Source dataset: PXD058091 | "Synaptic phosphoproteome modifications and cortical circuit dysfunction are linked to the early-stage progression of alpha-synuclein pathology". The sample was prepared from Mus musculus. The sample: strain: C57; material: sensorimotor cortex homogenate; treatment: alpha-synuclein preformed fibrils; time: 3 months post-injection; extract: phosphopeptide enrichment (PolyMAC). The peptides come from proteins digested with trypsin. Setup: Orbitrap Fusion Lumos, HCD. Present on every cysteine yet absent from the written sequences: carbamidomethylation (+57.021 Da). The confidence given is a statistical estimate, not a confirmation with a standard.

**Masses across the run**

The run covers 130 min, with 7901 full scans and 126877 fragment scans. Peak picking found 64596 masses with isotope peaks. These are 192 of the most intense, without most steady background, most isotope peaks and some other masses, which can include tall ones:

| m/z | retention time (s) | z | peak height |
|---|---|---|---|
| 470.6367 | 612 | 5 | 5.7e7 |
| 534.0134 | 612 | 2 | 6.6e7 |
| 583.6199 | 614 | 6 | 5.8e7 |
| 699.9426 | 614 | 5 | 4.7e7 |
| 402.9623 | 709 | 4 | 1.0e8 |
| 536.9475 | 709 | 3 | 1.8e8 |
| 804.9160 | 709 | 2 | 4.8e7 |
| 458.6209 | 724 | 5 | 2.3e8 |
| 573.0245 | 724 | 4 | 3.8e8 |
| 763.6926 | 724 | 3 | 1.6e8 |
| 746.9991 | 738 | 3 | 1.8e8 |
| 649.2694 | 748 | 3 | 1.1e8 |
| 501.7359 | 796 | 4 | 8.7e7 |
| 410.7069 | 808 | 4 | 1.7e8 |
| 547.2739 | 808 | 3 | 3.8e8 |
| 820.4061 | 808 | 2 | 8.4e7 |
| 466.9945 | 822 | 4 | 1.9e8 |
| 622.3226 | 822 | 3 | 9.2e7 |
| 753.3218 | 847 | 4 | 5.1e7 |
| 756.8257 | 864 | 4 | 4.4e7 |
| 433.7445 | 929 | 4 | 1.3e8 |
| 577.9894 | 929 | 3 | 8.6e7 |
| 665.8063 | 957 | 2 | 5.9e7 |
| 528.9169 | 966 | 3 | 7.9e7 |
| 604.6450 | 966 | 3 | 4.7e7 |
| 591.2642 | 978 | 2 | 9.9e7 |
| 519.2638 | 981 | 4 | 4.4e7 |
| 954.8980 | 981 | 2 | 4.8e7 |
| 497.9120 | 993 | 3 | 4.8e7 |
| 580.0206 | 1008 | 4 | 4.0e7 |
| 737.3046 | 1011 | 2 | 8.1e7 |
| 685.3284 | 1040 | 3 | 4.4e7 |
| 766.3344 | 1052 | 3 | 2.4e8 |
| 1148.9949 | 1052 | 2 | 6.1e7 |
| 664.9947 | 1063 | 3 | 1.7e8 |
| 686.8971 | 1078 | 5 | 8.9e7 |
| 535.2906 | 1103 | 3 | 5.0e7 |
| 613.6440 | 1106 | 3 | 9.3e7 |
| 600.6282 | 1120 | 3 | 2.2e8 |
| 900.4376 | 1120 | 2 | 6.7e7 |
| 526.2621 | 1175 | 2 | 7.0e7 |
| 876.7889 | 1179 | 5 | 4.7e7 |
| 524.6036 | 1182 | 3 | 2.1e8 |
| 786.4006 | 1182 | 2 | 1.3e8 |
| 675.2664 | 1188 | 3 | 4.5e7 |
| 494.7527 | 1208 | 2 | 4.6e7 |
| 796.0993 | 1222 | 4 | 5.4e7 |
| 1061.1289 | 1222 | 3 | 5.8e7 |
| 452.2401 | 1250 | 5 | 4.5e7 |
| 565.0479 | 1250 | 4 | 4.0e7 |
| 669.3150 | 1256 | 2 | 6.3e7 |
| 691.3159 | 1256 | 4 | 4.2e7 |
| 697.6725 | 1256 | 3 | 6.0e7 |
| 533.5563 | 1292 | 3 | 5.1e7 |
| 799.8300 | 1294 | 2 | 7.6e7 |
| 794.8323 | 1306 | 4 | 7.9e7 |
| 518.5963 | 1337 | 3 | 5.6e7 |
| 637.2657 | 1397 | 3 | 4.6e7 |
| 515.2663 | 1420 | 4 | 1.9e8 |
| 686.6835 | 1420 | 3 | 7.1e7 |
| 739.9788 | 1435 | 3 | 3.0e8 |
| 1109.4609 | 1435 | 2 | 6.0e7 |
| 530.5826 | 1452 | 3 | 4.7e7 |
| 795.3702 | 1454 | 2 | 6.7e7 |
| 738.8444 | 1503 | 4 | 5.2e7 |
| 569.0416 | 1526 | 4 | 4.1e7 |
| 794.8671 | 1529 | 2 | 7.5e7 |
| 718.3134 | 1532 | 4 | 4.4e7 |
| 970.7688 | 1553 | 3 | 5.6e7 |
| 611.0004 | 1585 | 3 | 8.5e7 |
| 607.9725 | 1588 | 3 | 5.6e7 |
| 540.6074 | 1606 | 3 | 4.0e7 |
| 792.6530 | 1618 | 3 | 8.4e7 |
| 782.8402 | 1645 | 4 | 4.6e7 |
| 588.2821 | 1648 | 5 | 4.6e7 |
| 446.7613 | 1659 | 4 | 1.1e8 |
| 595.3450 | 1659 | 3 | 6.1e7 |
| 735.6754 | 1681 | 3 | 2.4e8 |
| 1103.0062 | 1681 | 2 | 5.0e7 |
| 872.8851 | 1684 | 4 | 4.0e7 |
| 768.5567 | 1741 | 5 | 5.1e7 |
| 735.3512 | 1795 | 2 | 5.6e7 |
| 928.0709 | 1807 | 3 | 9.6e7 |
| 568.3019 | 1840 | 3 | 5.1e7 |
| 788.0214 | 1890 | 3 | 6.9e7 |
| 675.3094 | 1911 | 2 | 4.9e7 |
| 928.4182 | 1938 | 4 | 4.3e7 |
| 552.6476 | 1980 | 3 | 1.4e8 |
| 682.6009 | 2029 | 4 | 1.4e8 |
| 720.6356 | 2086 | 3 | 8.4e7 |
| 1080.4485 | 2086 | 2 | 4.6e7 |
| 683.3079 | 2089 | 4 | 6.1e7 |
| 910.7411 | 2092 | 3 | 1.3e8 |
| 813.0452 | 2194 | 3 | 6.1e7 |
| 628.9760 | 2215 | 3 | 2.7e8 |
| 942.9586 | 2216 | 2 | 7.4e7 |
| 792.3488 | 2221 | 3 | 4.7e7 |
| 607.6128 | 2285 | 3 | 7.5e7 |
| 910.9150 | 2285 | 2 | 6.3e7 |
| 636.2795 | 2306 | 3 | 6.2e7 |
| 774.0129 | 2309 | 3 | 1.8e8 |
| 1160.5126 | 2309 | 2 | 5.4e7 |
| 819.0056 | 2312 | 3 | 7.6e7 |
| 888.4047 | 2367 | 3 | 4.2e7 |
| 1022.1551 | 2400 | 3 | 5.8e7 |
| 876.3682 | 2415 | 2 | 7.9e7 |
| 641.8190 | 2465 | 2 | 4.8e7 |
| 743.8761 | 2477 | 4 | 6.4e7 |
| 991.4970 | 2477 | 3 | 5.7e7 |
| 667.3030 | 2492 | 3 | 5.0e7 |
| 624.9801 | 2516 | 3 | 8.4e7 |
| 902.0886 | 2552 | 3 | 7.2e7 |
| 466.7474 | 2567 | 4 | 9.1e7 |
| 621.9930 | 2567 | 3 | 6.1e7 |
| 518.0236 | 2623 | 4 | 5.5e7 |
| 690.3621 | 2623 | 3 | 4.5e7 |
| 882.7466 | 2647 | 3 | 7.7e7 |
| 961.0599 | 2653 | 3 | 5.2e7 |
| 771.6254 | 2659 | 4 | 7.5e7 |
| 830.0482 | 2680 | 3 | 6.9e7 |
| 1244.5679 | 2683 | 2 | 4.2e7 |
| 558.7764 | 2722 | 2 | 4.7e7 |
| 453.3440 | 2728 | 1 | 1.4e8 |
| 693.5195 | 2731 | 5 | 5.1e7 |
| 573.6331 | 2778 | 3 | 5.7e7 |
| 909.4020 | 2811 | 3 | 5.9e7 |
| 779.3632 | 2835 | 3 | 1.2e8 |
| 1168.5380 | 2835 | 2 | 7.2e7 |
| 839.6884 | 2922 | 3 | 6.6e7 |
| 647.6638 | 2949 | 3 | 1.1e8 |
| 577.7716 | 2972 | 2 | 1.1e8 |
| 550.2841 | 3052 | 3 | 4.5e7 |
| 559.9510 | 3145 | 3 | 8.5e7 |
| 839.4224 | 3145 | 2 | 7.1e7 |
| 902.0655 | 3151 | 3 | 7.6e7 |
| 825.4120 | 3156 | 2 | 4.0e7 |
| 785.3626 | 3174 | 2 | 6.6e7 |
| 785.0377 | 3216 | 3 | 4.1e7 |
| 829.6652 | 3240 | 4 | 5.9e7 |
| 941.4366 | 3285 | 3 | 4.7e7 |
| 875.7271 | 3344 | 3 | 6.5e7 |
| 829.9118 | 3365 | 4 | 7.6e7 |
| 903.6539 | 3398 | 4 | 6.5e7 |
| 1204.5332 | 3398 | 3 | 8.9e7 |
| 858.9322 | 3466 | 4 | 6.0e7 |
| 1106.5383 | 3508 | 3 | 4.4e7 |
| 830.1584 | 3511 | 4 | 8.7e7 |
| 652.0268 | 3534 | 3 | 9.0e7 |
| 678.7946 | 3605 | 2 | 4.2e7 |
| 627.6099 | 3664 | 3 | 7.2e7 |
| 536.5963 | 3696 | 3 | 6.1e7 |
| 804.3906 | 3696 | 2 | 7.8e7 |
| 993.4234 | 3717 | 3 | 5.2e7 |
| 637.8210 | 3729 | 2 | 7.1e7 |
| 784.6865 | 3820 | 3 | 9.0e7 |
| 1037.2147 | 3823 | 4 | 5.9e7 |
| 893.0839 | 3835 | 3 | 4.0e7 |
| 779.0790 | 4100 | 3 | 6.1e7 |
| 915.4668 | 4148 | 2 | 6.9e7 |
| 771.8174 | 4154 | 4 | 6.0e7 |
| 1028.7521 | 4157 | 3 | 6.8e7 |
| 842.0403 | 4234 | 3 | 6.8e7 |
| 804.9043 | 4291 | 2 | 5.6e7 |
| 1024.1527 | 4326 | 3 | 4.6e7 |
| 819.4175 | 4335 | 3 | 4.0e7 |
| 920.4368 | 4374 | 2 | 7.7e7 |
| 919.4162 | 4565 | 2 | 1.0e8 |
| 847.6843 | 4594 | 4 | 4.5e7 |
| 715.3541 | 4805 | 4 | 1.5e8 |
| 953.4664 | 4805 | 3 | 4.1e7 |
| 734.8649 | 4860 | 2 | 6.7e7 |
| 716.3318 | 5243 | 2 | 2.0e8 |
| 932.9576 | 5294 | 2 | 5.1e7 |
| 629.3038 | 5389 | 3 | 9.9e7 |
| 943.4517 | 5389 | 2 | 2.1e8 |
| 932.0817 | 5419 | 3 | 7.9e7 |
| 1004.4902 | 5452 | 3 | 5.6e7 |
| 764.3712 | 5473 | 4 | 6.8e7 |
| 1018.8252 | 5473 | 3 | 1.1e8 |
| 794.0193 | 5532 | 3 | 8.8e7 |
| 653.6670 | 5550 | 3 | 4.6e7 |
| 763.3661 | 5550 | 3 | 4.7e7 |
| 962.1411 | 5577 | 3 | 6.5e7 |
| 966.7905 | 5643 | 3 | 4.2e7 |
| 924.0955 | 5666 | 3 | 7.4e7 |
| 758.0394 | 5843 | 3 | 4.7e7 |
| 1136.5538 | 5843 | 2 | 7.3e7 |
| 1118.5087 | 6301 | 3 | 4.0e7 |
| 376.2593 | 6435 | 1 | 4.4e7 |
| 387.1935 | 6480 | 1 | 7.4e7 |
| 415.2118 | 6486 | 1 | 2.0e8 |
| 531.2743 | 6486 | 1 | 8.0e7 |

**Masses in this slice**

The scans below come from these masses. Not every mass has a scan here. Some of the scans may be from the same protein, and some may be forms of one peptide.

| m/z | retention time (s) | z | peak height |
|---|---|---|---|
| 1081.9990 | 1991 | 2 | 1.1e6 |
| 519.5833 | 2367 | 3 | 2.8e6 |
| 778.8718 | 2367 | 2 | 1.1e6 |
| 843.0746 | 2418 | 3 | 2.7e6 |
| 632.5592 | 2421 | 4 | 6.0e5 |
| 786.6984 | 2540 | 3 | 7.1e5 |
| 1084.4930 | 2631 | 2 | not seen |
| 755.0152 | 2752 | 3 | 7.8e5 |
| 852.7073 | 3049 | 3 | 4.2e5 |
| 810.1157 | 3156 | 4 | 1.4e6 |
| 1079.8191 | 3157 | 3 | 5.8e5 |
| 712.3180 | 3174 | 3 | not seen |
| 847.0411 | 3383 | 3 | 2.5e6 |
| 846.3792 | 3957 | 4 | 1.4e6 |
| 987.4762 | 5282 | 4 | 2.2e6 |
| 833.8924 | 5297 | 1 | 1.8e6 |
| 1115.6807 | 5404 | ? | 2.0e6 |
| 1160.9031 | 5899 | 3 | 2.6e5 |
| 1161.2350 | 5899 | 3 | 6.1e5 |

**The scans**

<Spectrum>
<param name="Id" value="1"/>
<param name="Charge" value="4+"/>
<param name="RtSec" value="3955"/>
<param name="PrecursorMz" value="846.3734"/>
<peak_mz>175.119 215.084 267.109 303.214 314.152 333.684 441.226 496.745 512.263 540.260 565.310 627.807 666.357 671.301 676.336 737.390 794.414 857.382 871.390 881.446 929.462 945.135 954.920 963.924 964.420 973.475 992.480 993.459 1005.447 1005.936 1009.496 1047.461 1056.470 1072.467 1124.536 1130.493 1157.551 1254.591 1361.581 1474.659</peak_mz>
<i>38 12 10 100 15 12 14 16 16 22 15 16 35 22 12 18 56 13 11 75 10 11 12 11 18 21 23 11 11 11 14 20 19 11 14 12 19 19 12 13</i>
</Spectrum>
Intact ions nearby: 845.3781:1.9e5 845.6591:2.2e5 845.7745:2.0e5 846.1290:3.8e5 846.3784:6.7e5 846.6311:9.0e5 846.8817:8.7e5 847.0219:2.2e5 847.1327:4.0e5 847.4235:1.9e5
Rank 1: MTVAHMWFDNQIHEADTTEDQSGATFDKR picked at isotope +1 0.20 or MTVAHMWFDN[Deamidated]QIHEADTTEDQSGATFDKR 0.05
Peak labels, assuming the first:
175.119	y1
215.084	b2-H2O
267.109	int(HE)
303.214	y2
314.152	b3-H2O
333.684	y5²⁺
441.226	y8²⁺
496.745	y9-NH3²⁺
512.263	a5
540.260	b5
565.310	y4
666.357	y5
671.301	b6
737.390	y6
794.414	y7
857.382	b7
881.446	y8
954.920	b16-H2O²⁺
963.924	b16²⁺
964.420	b16²⁺ 13C
992.480	y9-NH3
1005.447	b17-H2O²⁺
1005.936	b17-NH3²⁺
1009.496	y9
1124.536	y10
1361.581	b11
1474.659	b12

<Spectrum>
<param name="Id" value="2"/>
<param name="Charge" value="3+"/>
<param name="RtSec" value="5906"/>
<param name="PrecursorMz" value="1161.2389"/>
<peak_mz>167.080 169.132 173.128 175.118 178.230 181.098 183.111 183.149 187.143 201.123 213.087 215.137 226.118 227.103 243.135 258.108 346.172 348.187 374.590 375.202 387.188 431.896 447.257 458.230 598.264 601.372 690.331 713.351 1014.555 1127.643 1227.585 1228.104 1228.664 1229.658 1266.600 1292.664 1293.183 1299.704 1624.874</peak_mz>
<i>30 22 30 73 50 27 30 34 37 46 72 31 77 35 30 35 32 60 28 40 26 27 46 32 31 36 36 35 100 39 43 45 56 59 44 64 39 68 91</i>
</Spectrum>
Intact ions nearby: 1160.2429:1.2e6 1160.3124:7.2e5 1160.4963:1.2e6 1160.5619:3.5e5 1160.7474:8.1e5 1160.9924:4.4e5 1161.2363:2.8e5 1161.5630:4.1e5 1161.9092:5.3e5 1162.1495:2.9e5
Rank 1: SLEQY[Phospho]DQVPDGVSGTSLPDLATLNEGILLAER picked at isotope +1 0.40 or SLEQYDQVPDGVS[Phospho]GTSLPDLATLNEGILLAER picked at isotope +1 0.15 or SLEQYDQVPDGVSGTS[Phospho]LPDLATLNEGILLAER picked at isotope +1 0.15 or S[Phospho]LEQYDQVPDGVSGTSLPDLATLNEGILLAER picked at isotope +1 0.10
Peak labels, assuming the first:
173.128	a2
175.118	y1
183.111	b2-H2O
201.123	b2
375.202	y3
458.230	b4
601.372	y5
1014.555	y9
1127.643	y10
1299.704	y12
1624.874	y15

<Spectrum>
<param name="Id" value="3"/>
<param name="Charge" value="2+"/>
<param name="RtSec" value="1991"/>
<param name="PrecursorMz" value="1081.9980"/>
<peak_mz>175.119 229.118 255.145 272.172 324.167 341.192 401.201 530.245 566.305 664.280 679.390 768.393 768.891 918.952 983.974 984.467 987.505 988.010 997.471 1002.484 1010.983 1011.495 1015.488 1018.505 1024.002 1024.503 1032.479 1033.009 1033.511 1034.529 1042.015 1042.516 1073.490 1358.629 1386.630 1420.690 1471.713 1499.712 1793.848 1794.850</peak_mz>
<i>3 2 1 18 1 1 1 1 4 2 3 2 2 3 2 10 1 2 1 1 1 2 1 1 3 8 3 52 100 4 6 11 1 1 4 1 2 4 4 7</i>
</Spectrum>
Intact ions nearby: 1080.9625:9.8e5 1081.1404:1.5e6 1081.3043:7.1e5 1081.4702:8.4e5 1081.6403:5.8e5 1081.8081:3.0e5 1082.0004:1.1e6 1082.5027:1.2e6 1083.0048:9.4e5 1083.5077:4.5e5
Rank 1: VETAEVCSRPQELPQS[Phospho]PR 0.99
Peak labels:
175.119	y1
229.118	b2
255.145	y2-NH3
272.172	y2
341.192	y3-H3PO4
401.201	b4
530.245	b5
566.305	y5-H3PO4
664.280	y5
679.390	y6-H3PO4
768.393	y13-H3PO4²⁺
768.891	y13-H3PO4²⁺ 13C
918.952	y16-H3PO4²⁺
1032.479	b9
1033.009	precursor-H3PO4²⁺
1033.511	precursor-H3PO4²⁺ 13C
1073.490	precursor-NH3²⁺
1358.629	a12
1386.630	b12
1471.713	a13
1499.712	b13
1793.848	b16-H3PO4
1794.850	b16-H3PO4 13C

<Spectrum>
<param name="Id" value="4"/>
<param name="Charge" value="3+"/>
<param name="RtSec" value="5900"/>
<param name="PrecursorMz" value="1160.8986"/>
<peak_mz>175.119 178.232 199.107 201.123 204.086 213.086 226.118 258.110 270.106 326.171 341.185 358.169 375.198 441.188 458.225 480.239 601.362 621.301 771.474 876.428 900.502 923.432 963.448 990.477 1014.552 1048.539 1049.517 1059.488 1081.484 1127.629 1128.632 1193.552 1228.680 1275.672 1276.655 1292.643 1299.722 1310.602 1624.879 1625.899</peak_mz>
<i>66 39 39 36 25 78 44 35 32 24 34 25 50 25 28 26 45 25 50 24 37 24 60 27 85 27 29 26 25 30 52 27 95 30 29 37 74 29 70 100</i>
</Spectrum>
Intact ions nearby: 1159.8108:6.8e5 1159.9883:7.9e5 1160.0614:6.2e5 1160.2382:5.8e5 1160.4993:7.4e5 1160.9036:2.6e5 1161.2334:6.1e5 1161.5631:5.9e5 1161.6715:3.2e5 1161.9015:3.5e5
Rank 1: SLEQYDQVPDGVS[Phospho]GTSLPDLATLNEGILLAER 0.40 or SLEQYDQVPDGVSGTS[Phospho]LPDLATLNEGILLAER 0.35 or SLEQYDQVPDGVSGT[Phospho]SLPDLATLNEGILLAER 0.15
Peak labels, assuming the first:
175.119	y1
201.123	b2
213.086	int(PD)
270.106	int(PDG)
326.171	int(LPD)
358.169	y3-NH3
375.198	y3
458.225	b4
601.362	y5
771.474	y7
900.502	y8
963.448	b8
1014.552	y9
1127.629	y10
1228.680	y11
1299.722	y12
1624.879	y15

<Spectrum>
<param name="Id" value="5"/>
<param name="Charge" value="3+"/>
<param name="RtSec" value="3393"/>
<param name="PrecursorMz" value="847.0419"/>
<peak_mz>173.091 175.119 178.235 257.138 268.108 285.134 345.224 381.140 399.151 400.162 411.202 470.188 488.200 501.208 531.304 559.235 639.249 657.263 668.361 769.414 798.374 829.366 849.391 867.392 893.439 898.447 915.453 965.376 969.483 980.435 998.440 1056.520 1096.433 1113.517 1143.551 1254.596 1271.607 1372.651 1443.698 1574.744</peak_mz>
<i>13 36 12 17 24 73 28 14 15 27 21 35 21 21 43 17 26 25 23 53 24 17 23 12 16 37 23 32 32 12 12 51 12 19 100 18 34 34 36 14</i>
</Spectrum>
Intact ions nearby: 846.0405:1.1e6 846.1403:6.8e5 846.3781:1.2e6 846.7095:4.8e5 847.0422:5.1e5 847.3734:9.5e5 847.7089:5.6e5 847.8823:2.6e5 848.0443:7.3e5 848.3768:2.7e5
Rank 1: FHDTSS[Phospho]PLMATQSSAETHWAVR 0.70 or FHDTS[Phospho]SPLMATQSSAETHWAVR 0.25
Peak labels, assuming the first:
173.091	int(AT)
175.119	y1
257.138	a2
285.134	b2
345.224	y3
400.162	b3
501.208	b4
531.304	y4
657.263	b6-H3PO4
668.361	y5
769.414	y6
867.392	b8-H3PO4
898.447	y7
965.376	b8
969.483	y8
998.440	b9-H3PO4
1056.520	y9
1143.551	y10
1254.596	y11-NH3
1271.607	y11
1372.651	y12
1443.698	y13
1574.744	y14

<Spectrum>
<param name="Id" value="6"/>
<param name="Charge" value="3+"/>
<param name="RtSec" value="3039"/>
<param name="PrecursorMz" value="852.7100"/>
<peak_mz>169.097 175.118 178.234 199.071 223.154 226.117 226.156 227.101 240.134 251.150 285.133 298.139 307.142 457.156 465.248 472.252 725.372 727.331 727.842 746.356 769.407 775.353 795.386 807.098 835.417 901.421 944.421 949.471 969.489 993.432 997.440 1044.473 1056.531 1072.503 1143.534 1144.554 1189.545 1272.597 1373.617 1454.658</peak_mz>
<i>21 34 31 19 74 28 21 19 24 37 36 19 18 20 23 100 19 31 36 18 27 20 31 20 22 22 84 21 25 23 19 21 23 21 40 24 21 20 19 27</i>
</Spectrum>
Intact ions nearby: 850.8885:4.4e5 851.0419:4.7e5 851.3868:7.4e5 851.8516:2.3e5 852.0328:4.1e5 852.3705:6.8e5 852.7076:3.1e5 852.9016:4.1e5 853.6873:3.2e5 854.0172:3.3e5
Rank 1: FHDTSS[Phospho]PLM[Oxidation]ATQSSAETHWAVR picked at isotope +1 0.40 or FHDTS[Phospho]SPLM[Oxidation]ATQSSAETHWAVR picked at isotope +1 0.15 or FHDTS[Phospho]SPLM[Oxidation]ATQ[Deamidated]SSAETHWAVR 0.15 or FHDT[Phospho]SSPLM[Oxidation]ATQSSAETHWAVR picked at isotope +1 0.10
Peak labels, assuming the first:
175.118	y1
285.133	b2
769.407	y6
969.489	y8
1056.531	y9
1143.534	y10

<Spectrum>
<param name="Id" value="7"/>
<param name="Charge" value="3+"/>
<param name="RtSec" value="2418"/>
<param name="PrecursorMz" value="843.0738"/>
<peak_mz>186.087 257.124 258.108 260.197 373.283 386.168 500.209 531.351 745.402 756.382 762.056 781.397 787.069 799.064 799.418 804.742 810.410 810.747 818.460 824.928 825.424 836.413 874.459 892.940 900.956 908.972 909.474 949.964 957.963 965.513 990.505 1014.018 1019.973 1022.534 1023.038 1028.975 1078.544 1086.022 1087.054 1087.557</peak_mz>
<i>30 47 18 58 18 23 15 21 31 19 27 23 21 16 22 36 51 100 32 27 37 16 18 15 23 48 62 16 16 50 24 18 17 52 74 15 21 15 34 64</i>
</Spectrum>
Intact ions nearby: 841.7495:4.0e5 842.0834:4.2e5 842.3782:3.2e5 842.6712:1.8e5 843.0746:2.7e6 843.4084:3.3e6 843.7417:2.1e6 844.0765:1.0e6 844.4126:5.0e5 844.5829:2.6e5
Rank 1: AGQENIS[Phospho]VSKRDTAGDASESALLK 0.90
Peak labels:
186.087	int(GQ)
257.124	b3
258.108	int(QE)
260.197	y2
373.283	y3
386.168	b4
500.209	b5
531.351	y5
810.410	precursor-H3PO4³⁺
810.747	precursor-H3PO4³⁺ 13C
818.460	y8
824.928	y16²⁺
825.424	y16²⁺ 13C
874.459	y17²⁺
908.972	y18-H3PO4²⁺
909.474	y18-H3PO4²⁺ 13C
957.963	y18²⁺
965.513	y19-H3PO4²⁺
990.505	y10
1022.534	y20-H3PO4²⁺
1023.038	y20-H3PO4²⁺ 13C
1028.975	b21-H3PO4²⁺
1087.054	y21-H3PO4²⁺
1087.557	y21-H3PO4²⁺ 13C

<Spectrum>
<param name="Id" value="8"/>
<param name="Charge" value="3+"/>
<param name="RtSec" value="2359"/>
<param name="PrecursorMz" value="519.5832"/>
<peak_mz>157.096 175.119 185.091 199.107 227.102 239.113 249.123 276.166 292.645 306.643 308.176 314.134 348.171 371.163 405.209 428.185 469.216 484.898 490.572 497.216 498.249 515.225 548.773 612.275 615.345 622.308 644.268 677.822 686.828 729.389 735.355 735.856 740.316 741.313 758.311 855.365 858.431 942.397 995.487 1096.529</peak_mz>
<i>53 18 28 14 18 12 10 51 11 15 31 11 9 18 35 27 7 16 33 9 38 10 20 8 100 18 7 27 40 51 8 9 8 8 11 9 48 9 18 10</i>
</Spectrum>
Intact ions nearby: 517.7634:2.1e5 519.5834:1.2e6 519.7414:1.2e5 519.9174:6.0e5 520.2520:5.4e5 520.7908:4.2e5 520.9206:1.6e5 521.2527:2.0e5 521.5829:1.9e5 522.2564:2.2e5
Rank 1: SPEFTHENPLETR 0.99
Peak labels:
157.096	a2
175.119	y1
185.091	b2
199.107	int(PE-CO)
227.102	int(PE)
239.113	int(TH)
249.123	int(FT)
276.166	y2
308.176	y5²⁺
314.134	b3
405.209	y3
490.572	y12³⁺
498.249	y8²⁺
515.225	int(EFTH)
548.773	y9²⁺
612.275	int(PEFTH)
615.345	y5
622.308	y10²⁺
677.822	y11-H2O²⁺
686.828	y11²⁺
729.389	y6
735.355	y12²⁺
735.856	y12²⁺ 13C
858.431	y7
942.397	b8
995.487	y8
1096.529	y9

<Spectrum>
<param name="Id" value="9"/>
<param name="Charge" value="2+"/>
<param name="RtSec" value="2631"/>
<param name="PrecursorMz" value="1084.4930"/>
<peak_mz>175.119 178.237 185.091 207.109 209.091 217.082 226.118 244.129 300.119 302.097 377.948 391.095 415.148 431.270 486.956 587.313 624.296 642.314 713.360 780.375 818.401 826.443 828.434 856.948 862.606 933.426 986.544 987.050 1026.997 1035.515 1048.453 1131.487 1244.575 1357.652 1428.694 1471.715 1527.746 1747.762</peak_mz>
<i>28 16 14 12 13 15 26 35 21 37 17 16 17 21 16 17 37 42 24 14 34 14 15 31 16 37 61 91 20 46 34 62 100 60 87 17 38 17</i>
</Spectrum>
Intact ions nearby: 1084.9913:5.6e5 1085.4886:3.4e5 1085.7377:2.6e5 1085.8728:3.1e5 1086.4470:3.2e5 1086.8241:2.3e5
Rank 1: [Acetyl]-AADDKVAILT[Phospho]DDEEEQKR 0.99
Peak labels:
175.119	y1
185.091	b2
244.129	int(DK)
300.119	b3
302.097	int(ADD)
415.148	b4
431.270	y3
624.296	b6-H2O
642.314	b6
818.401	y6
828.434	y14-H3PO4²⁺
933.426	y7
1035.515	precursor-H3PO4²⁺
1048.453	y8
1131.487	y9-H3PO4
1244.575	y10-H3PO4
1357.652	y11-H3PO4
1428.694	y12-H3PO4
1527.746	y13-H3PO4

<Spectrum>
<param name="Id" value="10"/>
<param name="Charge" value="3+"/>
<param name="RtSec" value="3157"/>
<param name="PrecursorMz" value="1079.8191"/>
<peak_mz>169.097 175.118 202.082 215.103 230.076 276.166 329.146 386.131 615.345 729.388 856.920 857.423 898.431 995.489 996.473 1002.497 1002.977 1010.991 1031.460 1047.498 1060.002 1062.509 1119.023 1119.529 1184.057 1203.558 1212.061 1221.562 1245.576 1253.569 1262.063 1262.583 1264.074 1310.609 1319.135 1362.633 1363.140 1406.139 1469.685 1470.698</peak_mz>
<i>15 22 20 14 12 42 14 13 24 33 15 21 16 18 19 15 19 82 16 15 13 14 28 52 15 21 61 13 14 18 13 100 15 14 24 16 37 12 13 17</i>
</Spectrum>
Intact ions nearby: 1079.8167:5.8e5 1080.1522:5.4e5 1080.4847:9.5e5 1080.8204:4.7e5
Against scan 8, the neutral mass is about 1680.71 Da heavier. Shared peaks include scan 8's y1, y2, y5, y6 and y8.
Rank 1: VDNSSLTGESEPQTRS[Phospho]PEFTHENPLETR 0.65 or VDNSSLTGESEPQT[Phospho]RSPEFTHENPLETR 0.25
Peak labels, assuming the first:
175.118	y1
202.082	int(NS)
215.103	b2
230.076	int(DN)
276.166	y2
329.146	b3
615.345	y5
729.388	y6
898.431	y15-H3PO4²⁺
995.489	y8
1010.991	y17-H3PO4²⁺
1119.023	y19-H3PO4²⁺
1119.529	y19-H3PO4²⁺ 13C
1212.061	y21-H3PO4²⁺
1262.583	y22-H3PO4²⁺
1319.135	y23-H3PO4²⁺
1362.633	y24-H3PO4²⁺
1363.140	y24-H3PO4²⁺ 13C
1469.685	y12
1470.698	y12 13C

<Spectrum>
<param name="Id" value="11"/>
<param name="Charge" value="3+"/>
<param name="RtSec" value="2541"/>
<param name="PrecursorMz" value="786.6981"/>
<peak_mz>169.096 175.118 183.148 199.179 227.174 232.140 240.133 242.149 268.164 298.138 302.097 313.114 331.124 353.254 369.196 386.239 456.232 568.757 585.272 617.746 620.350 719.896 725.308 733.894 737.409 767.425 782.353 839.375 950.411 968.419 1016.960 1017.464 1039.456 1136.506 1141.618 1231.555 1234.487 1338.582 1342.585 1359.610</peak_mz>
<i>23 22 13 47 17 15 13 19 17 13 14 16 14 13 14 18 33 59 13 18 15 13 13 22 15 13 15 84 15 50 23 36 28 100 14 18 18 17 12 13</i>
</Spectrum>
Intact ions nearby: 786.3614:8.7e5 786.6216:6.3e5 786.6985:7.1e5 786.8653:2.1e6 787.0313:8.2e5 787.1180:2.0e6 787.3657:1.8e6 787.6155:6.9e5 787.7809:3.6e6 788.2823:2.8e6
Rank 1: unknown

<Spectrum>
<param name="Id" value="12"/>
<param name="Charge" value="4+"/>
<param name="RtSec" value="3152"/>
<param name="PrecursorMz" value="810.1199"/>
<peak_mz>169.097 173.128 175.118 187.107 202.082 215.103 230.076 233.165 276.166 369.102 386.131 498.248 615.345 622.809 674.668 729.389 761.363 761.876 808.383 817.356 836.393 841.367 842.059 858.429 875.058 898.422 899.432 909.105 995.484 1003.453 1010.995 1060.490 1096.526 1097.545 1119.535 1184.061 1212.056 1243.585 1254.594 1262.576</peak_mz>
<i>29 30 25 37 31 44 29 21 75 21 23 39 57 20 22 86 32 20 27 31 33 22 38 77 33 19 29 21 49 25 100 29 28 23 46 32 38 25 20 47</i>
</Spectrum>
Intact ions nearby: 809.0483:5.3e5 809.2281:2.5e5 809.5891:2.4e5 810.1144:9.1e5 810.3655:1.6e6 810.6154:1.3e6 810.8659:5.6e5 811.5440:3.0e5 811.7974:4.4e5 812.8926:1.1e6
Relative to scan 8, the neutral mass is about 1680.72 Da heavier. The peaks in common include scan 8's y1, y2, y5, y6, y7, y8, y8²⁺ and y9.
Rank 1: VDNSSLTGESEPQTRS[Phospho]PEFTHENPLETR 0.80 or VDNSSLTGESEPQT[Phospho]RSPEFTHENPLETR 0.10
Peak labels, assuming the first:
175.118	y1
187.107	a2
202.082	int(NS)
215.103	b2
230.076	int(DN)
276.166	y2
498.248	y8²⁺
615.345	y5
729.389	y6
858.429	y7
995.484	y8
1010.995	y17-H3PO4²⁺
1096.526	y9
1212.056	y21-H3PO4²⁺
1243.585	y10
1262.576	y22-H3PO4²⁺

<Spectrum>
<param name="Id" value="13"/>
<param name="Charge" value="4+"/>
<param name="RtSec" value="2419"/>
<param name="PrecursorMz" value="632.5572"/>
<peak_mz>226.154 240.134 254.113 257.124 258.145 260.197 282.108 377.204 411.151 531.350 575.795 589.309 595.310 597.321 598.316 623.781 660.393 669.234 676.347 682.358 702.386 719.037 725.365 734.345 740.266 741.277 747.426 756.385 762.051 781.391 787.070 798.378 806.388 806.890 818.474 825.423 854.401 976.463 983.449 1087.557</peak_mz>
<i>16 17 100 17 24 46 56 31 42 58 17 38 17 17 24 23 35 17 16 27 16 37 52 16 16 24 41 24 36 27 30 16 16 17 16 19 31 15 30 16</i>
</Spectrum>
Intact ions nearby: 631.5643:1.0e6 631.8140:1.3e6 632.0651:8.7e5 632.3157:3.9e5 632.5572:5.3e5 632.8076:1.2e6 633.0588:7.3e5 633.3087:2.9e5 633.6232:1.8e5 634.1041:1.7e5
Same neutral mass as scan 7, in a different charge state and at about the same time. Recurring here: scan 7's b3, y2 and y5.
Rank 1: AGQENIS[Phospho]VSKRDTAGDASESALLK 0.55 or AGQENISVSKRDT[Phospho]AGDASESALLK 0.15 or AGQENISVS[Phospho]KRDTAGDASESALLK 0.15
Peak labels, assuming the first:
257.124	b3
260.197	y2
531.350	y5
660.393	y6
747.426	y7
781.391	b8-H3PO4
806.388	b16-H3PO4²⁺
806.890	b16-H3PO4²⁺ 13C

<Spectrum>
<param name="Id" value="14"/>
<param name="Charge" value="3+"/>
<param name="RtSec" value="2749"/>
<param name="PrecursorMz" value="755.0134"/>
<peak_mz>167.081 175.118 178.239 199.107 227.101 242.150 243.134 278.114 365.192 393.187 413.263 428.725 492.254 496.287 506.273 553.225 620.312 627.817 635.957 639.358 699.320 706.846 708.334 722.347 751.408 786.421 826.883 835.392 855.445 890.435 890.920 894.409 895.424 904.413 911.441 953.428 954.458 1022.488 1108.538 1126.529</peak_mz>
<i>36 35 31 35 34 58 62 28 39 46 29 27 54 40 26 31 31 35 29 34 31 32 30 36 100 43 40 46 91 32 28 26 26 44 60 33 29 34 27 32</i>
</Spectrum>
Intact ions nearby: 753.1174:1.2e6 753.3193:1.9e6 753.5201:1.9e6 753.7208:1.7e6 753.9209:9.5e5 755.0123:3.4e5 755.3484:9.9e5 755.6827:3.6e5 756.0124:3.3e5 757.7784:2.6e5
Rank 1: KRQPEFS[Phospho]PSSQCPSAHVQL 0.90
Peak labels:
199.107	int(PE-CO)
227.101	int(PE)
242.150	y2-H2O
243.134	y2-NH3
365.192	int(HVQ)
393.187	int(PSAH)
413.263	b3
492.254	int(PSAHV)
496.287	y4
620.312	int(PSAHVQ)
627.817	b11-H3PO4²⁺
639.358	b5
751.408	y7
786.421	b6
835.392	b15-H3PO4²⁺
855.445	b7-H3PO4
894.409	y8-NH3
911.441	y8
953.428	b7
1126.529	y10

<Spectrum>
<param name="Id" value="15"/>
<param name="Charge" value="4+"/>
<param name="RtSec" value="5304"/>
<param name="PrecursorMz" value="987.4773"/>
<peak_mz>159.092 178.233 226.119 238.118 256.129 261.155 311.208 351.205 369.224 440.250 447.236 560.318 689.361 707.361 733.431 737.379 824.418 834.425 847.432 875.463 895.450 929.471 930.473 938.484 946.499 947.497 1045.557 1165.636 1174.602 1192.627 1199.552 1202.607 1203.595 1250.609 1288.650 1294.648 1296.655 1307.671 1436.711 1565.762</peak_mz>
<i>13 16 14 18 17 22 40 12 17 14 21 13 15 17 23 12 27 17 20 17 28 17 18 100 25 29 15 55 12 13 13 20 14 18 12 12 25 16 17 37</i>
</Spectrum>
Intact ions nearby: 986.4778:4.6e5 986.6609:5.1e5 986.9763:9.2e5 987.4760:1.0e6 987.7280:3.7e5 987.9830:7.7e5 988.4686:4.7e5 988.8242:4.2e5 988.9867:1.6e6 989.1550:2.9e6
Rank 1: GIDPPQVLSPDMVPPSERGT[Phospho]PIPDSSSTLASGEFTGVK picked at isotope +1 0.20 or GIDPPQVLSPDMVPPSERGTPIPDSSS[Phospho]TLASGEFTGVK picked at isotope +1 0.10 or GIDPPQVLSPDMVPPS[Phospho]ERGTPIPDSSSTLASGEFTGVK picked at isotope +1 0.05 or GIDPPQVLSPDMVPPSERGTPIPDS[Phospho]SSTLASGEFTGVK picked at isotope +1 0.05
Peak labels, assuming the first:
689.361	b7-H2O
707.361	b7
737.379	y7
824.418	y8
895.450	y9
938.484	y19-H3PO4²⁺
1250.609	b12
1565.762	y16-NH3

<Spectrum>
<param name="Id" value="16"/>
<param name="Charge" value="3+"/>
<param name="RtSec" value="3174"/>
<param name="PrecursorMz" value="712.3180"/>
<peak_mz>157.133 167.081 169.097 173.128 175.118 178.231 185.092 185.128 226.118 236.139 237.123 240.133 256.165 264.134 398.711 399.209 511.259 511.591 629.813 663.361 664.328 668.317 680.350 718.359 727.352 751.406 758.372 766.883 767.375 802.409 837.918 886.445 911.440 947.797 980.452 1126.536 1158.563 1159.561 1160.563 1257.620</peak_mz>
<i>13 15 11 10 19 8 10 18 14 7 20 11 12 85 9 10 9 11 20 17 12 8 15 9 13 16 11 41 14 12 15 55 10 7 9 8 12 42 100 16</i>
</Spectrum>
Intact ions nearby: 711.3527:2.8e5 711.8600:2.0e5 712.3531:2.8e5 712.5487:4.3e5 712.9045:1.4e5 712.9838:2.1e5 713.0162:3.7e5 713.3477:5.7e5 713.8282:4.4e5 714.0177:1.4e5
Relative to scan 14, the neutral mass is about 128.09 Da lighter. The peaks in common include scan 14's y7, y8 and y10. Moved by the same mass: that scan's b5 to 511.259 (b4 here).
Rank 1: RQPEFS[Phospho]PSSQCPSAHVQL 0.80
Peak labels:
240.133	y4-NH3²⁺
511.259	b4
727.352	b6-H3PO4
751.406	y7
911.440	y8
1126.536	y10

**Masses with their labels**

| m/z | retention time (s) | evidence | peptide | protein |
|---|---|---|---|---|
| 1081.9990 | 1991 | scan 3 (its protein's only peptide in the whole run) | VETAEVCSRPQELPQS[Phospho]PR | Mindy1 (rests on one peptide) |
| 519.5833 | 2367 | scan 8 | SPEFTHENPLETR | Atp1a2 |
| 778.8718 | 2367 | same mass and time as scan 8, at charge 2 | SPEFTHENPLETR | Atp1a2 |
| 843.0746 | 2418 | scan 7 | AGQENIS[Phospho]VSKRDTAGDASESALLK | Atp1a2 |
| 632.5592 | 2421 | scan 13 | AGQENIS[Phospho]VSKRDTAGDASESALLK (site uncertain) | Atp1a2 |
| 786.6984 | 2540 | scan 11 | unassigned | - |
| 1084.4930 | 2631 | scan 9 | [Acetyl]-AADDKVAILT[Phospho]DDEEEQKR | Mfsd6 |
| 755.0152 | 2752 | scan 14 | KRQPEFS[Phospho]PSSQCPSAHVQL | Grm1 |
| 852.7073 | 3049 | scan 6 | FHDTSS[Phospho]PLM[Oxidation]ATQSSAETHWAVR picked at isotope +1 (only a guess) | Eps15l1, if the peptide is right |
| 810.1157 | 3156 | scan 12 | VDNSSLTGESEPQTRS[Phospho]PEFTHENPLETR (site uncertain) | Atp1a2 |
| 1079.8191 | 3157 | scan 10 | VDNSSLTGESEPQTRS[Phospho]PEFTHENPLETR (site uncertain) | Atp1a2 |
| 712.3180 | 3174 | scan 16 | RQPEFS[Phospho]PSSQCPSAHVQL (uncertain) | Grm1, if the peptide is right |
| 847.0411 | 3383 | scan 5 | FHDTSS[Phospho]PLMATQSSAETHWAVR (site uncertain) | Eps15l1 |
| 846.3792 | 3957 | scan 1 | MTVAHMWFDNQIHEADTTEDQSGATFDKR picked at isotope +1 (only a guess) | Atp1a2, if the peptide is right |
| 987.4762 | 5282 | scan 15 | GIDPPQVLSPDMVPPSERGT[Phospho]PIPDSSSTLASGEFTGVK picked at isotope +1 (only a guess) | Eps15l1, if the peptide is right |
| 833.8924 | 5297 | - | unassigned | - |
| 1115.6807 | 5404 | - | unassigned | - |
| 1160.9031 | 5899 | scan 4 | SLEQYDQVPDGVS[Phospho]GTSLPDLATLNEGILLAER (site uncertain) | Eps15l1 |
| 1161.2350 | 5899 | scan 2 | SLEQY[Phospho]DQVPDGVSGTSLPDLATLNEGILLAER picked at isotope +1 (only a guess) | Eps15l1, if the peptide is right |

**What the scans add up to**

- Scans 4 and 5: 2 peptides of Epidermal growth factor receptor substrate 15-like 1 (Eps15l1, Q60902). These scans cover residues 103-124 and 558-589 of its 907 residues. Scans 2, 6 and 15 may belong here too.
- Scans 7, 8, 10, 12 and 13: 3 peptides of Sodium/potassium-transporting ATPase subunit alpha-2 (Atp1a2, Q6PIE5). These scans cover residues 211-238 and 433-456 of its 1020 residues. Scan 1 may belong here too.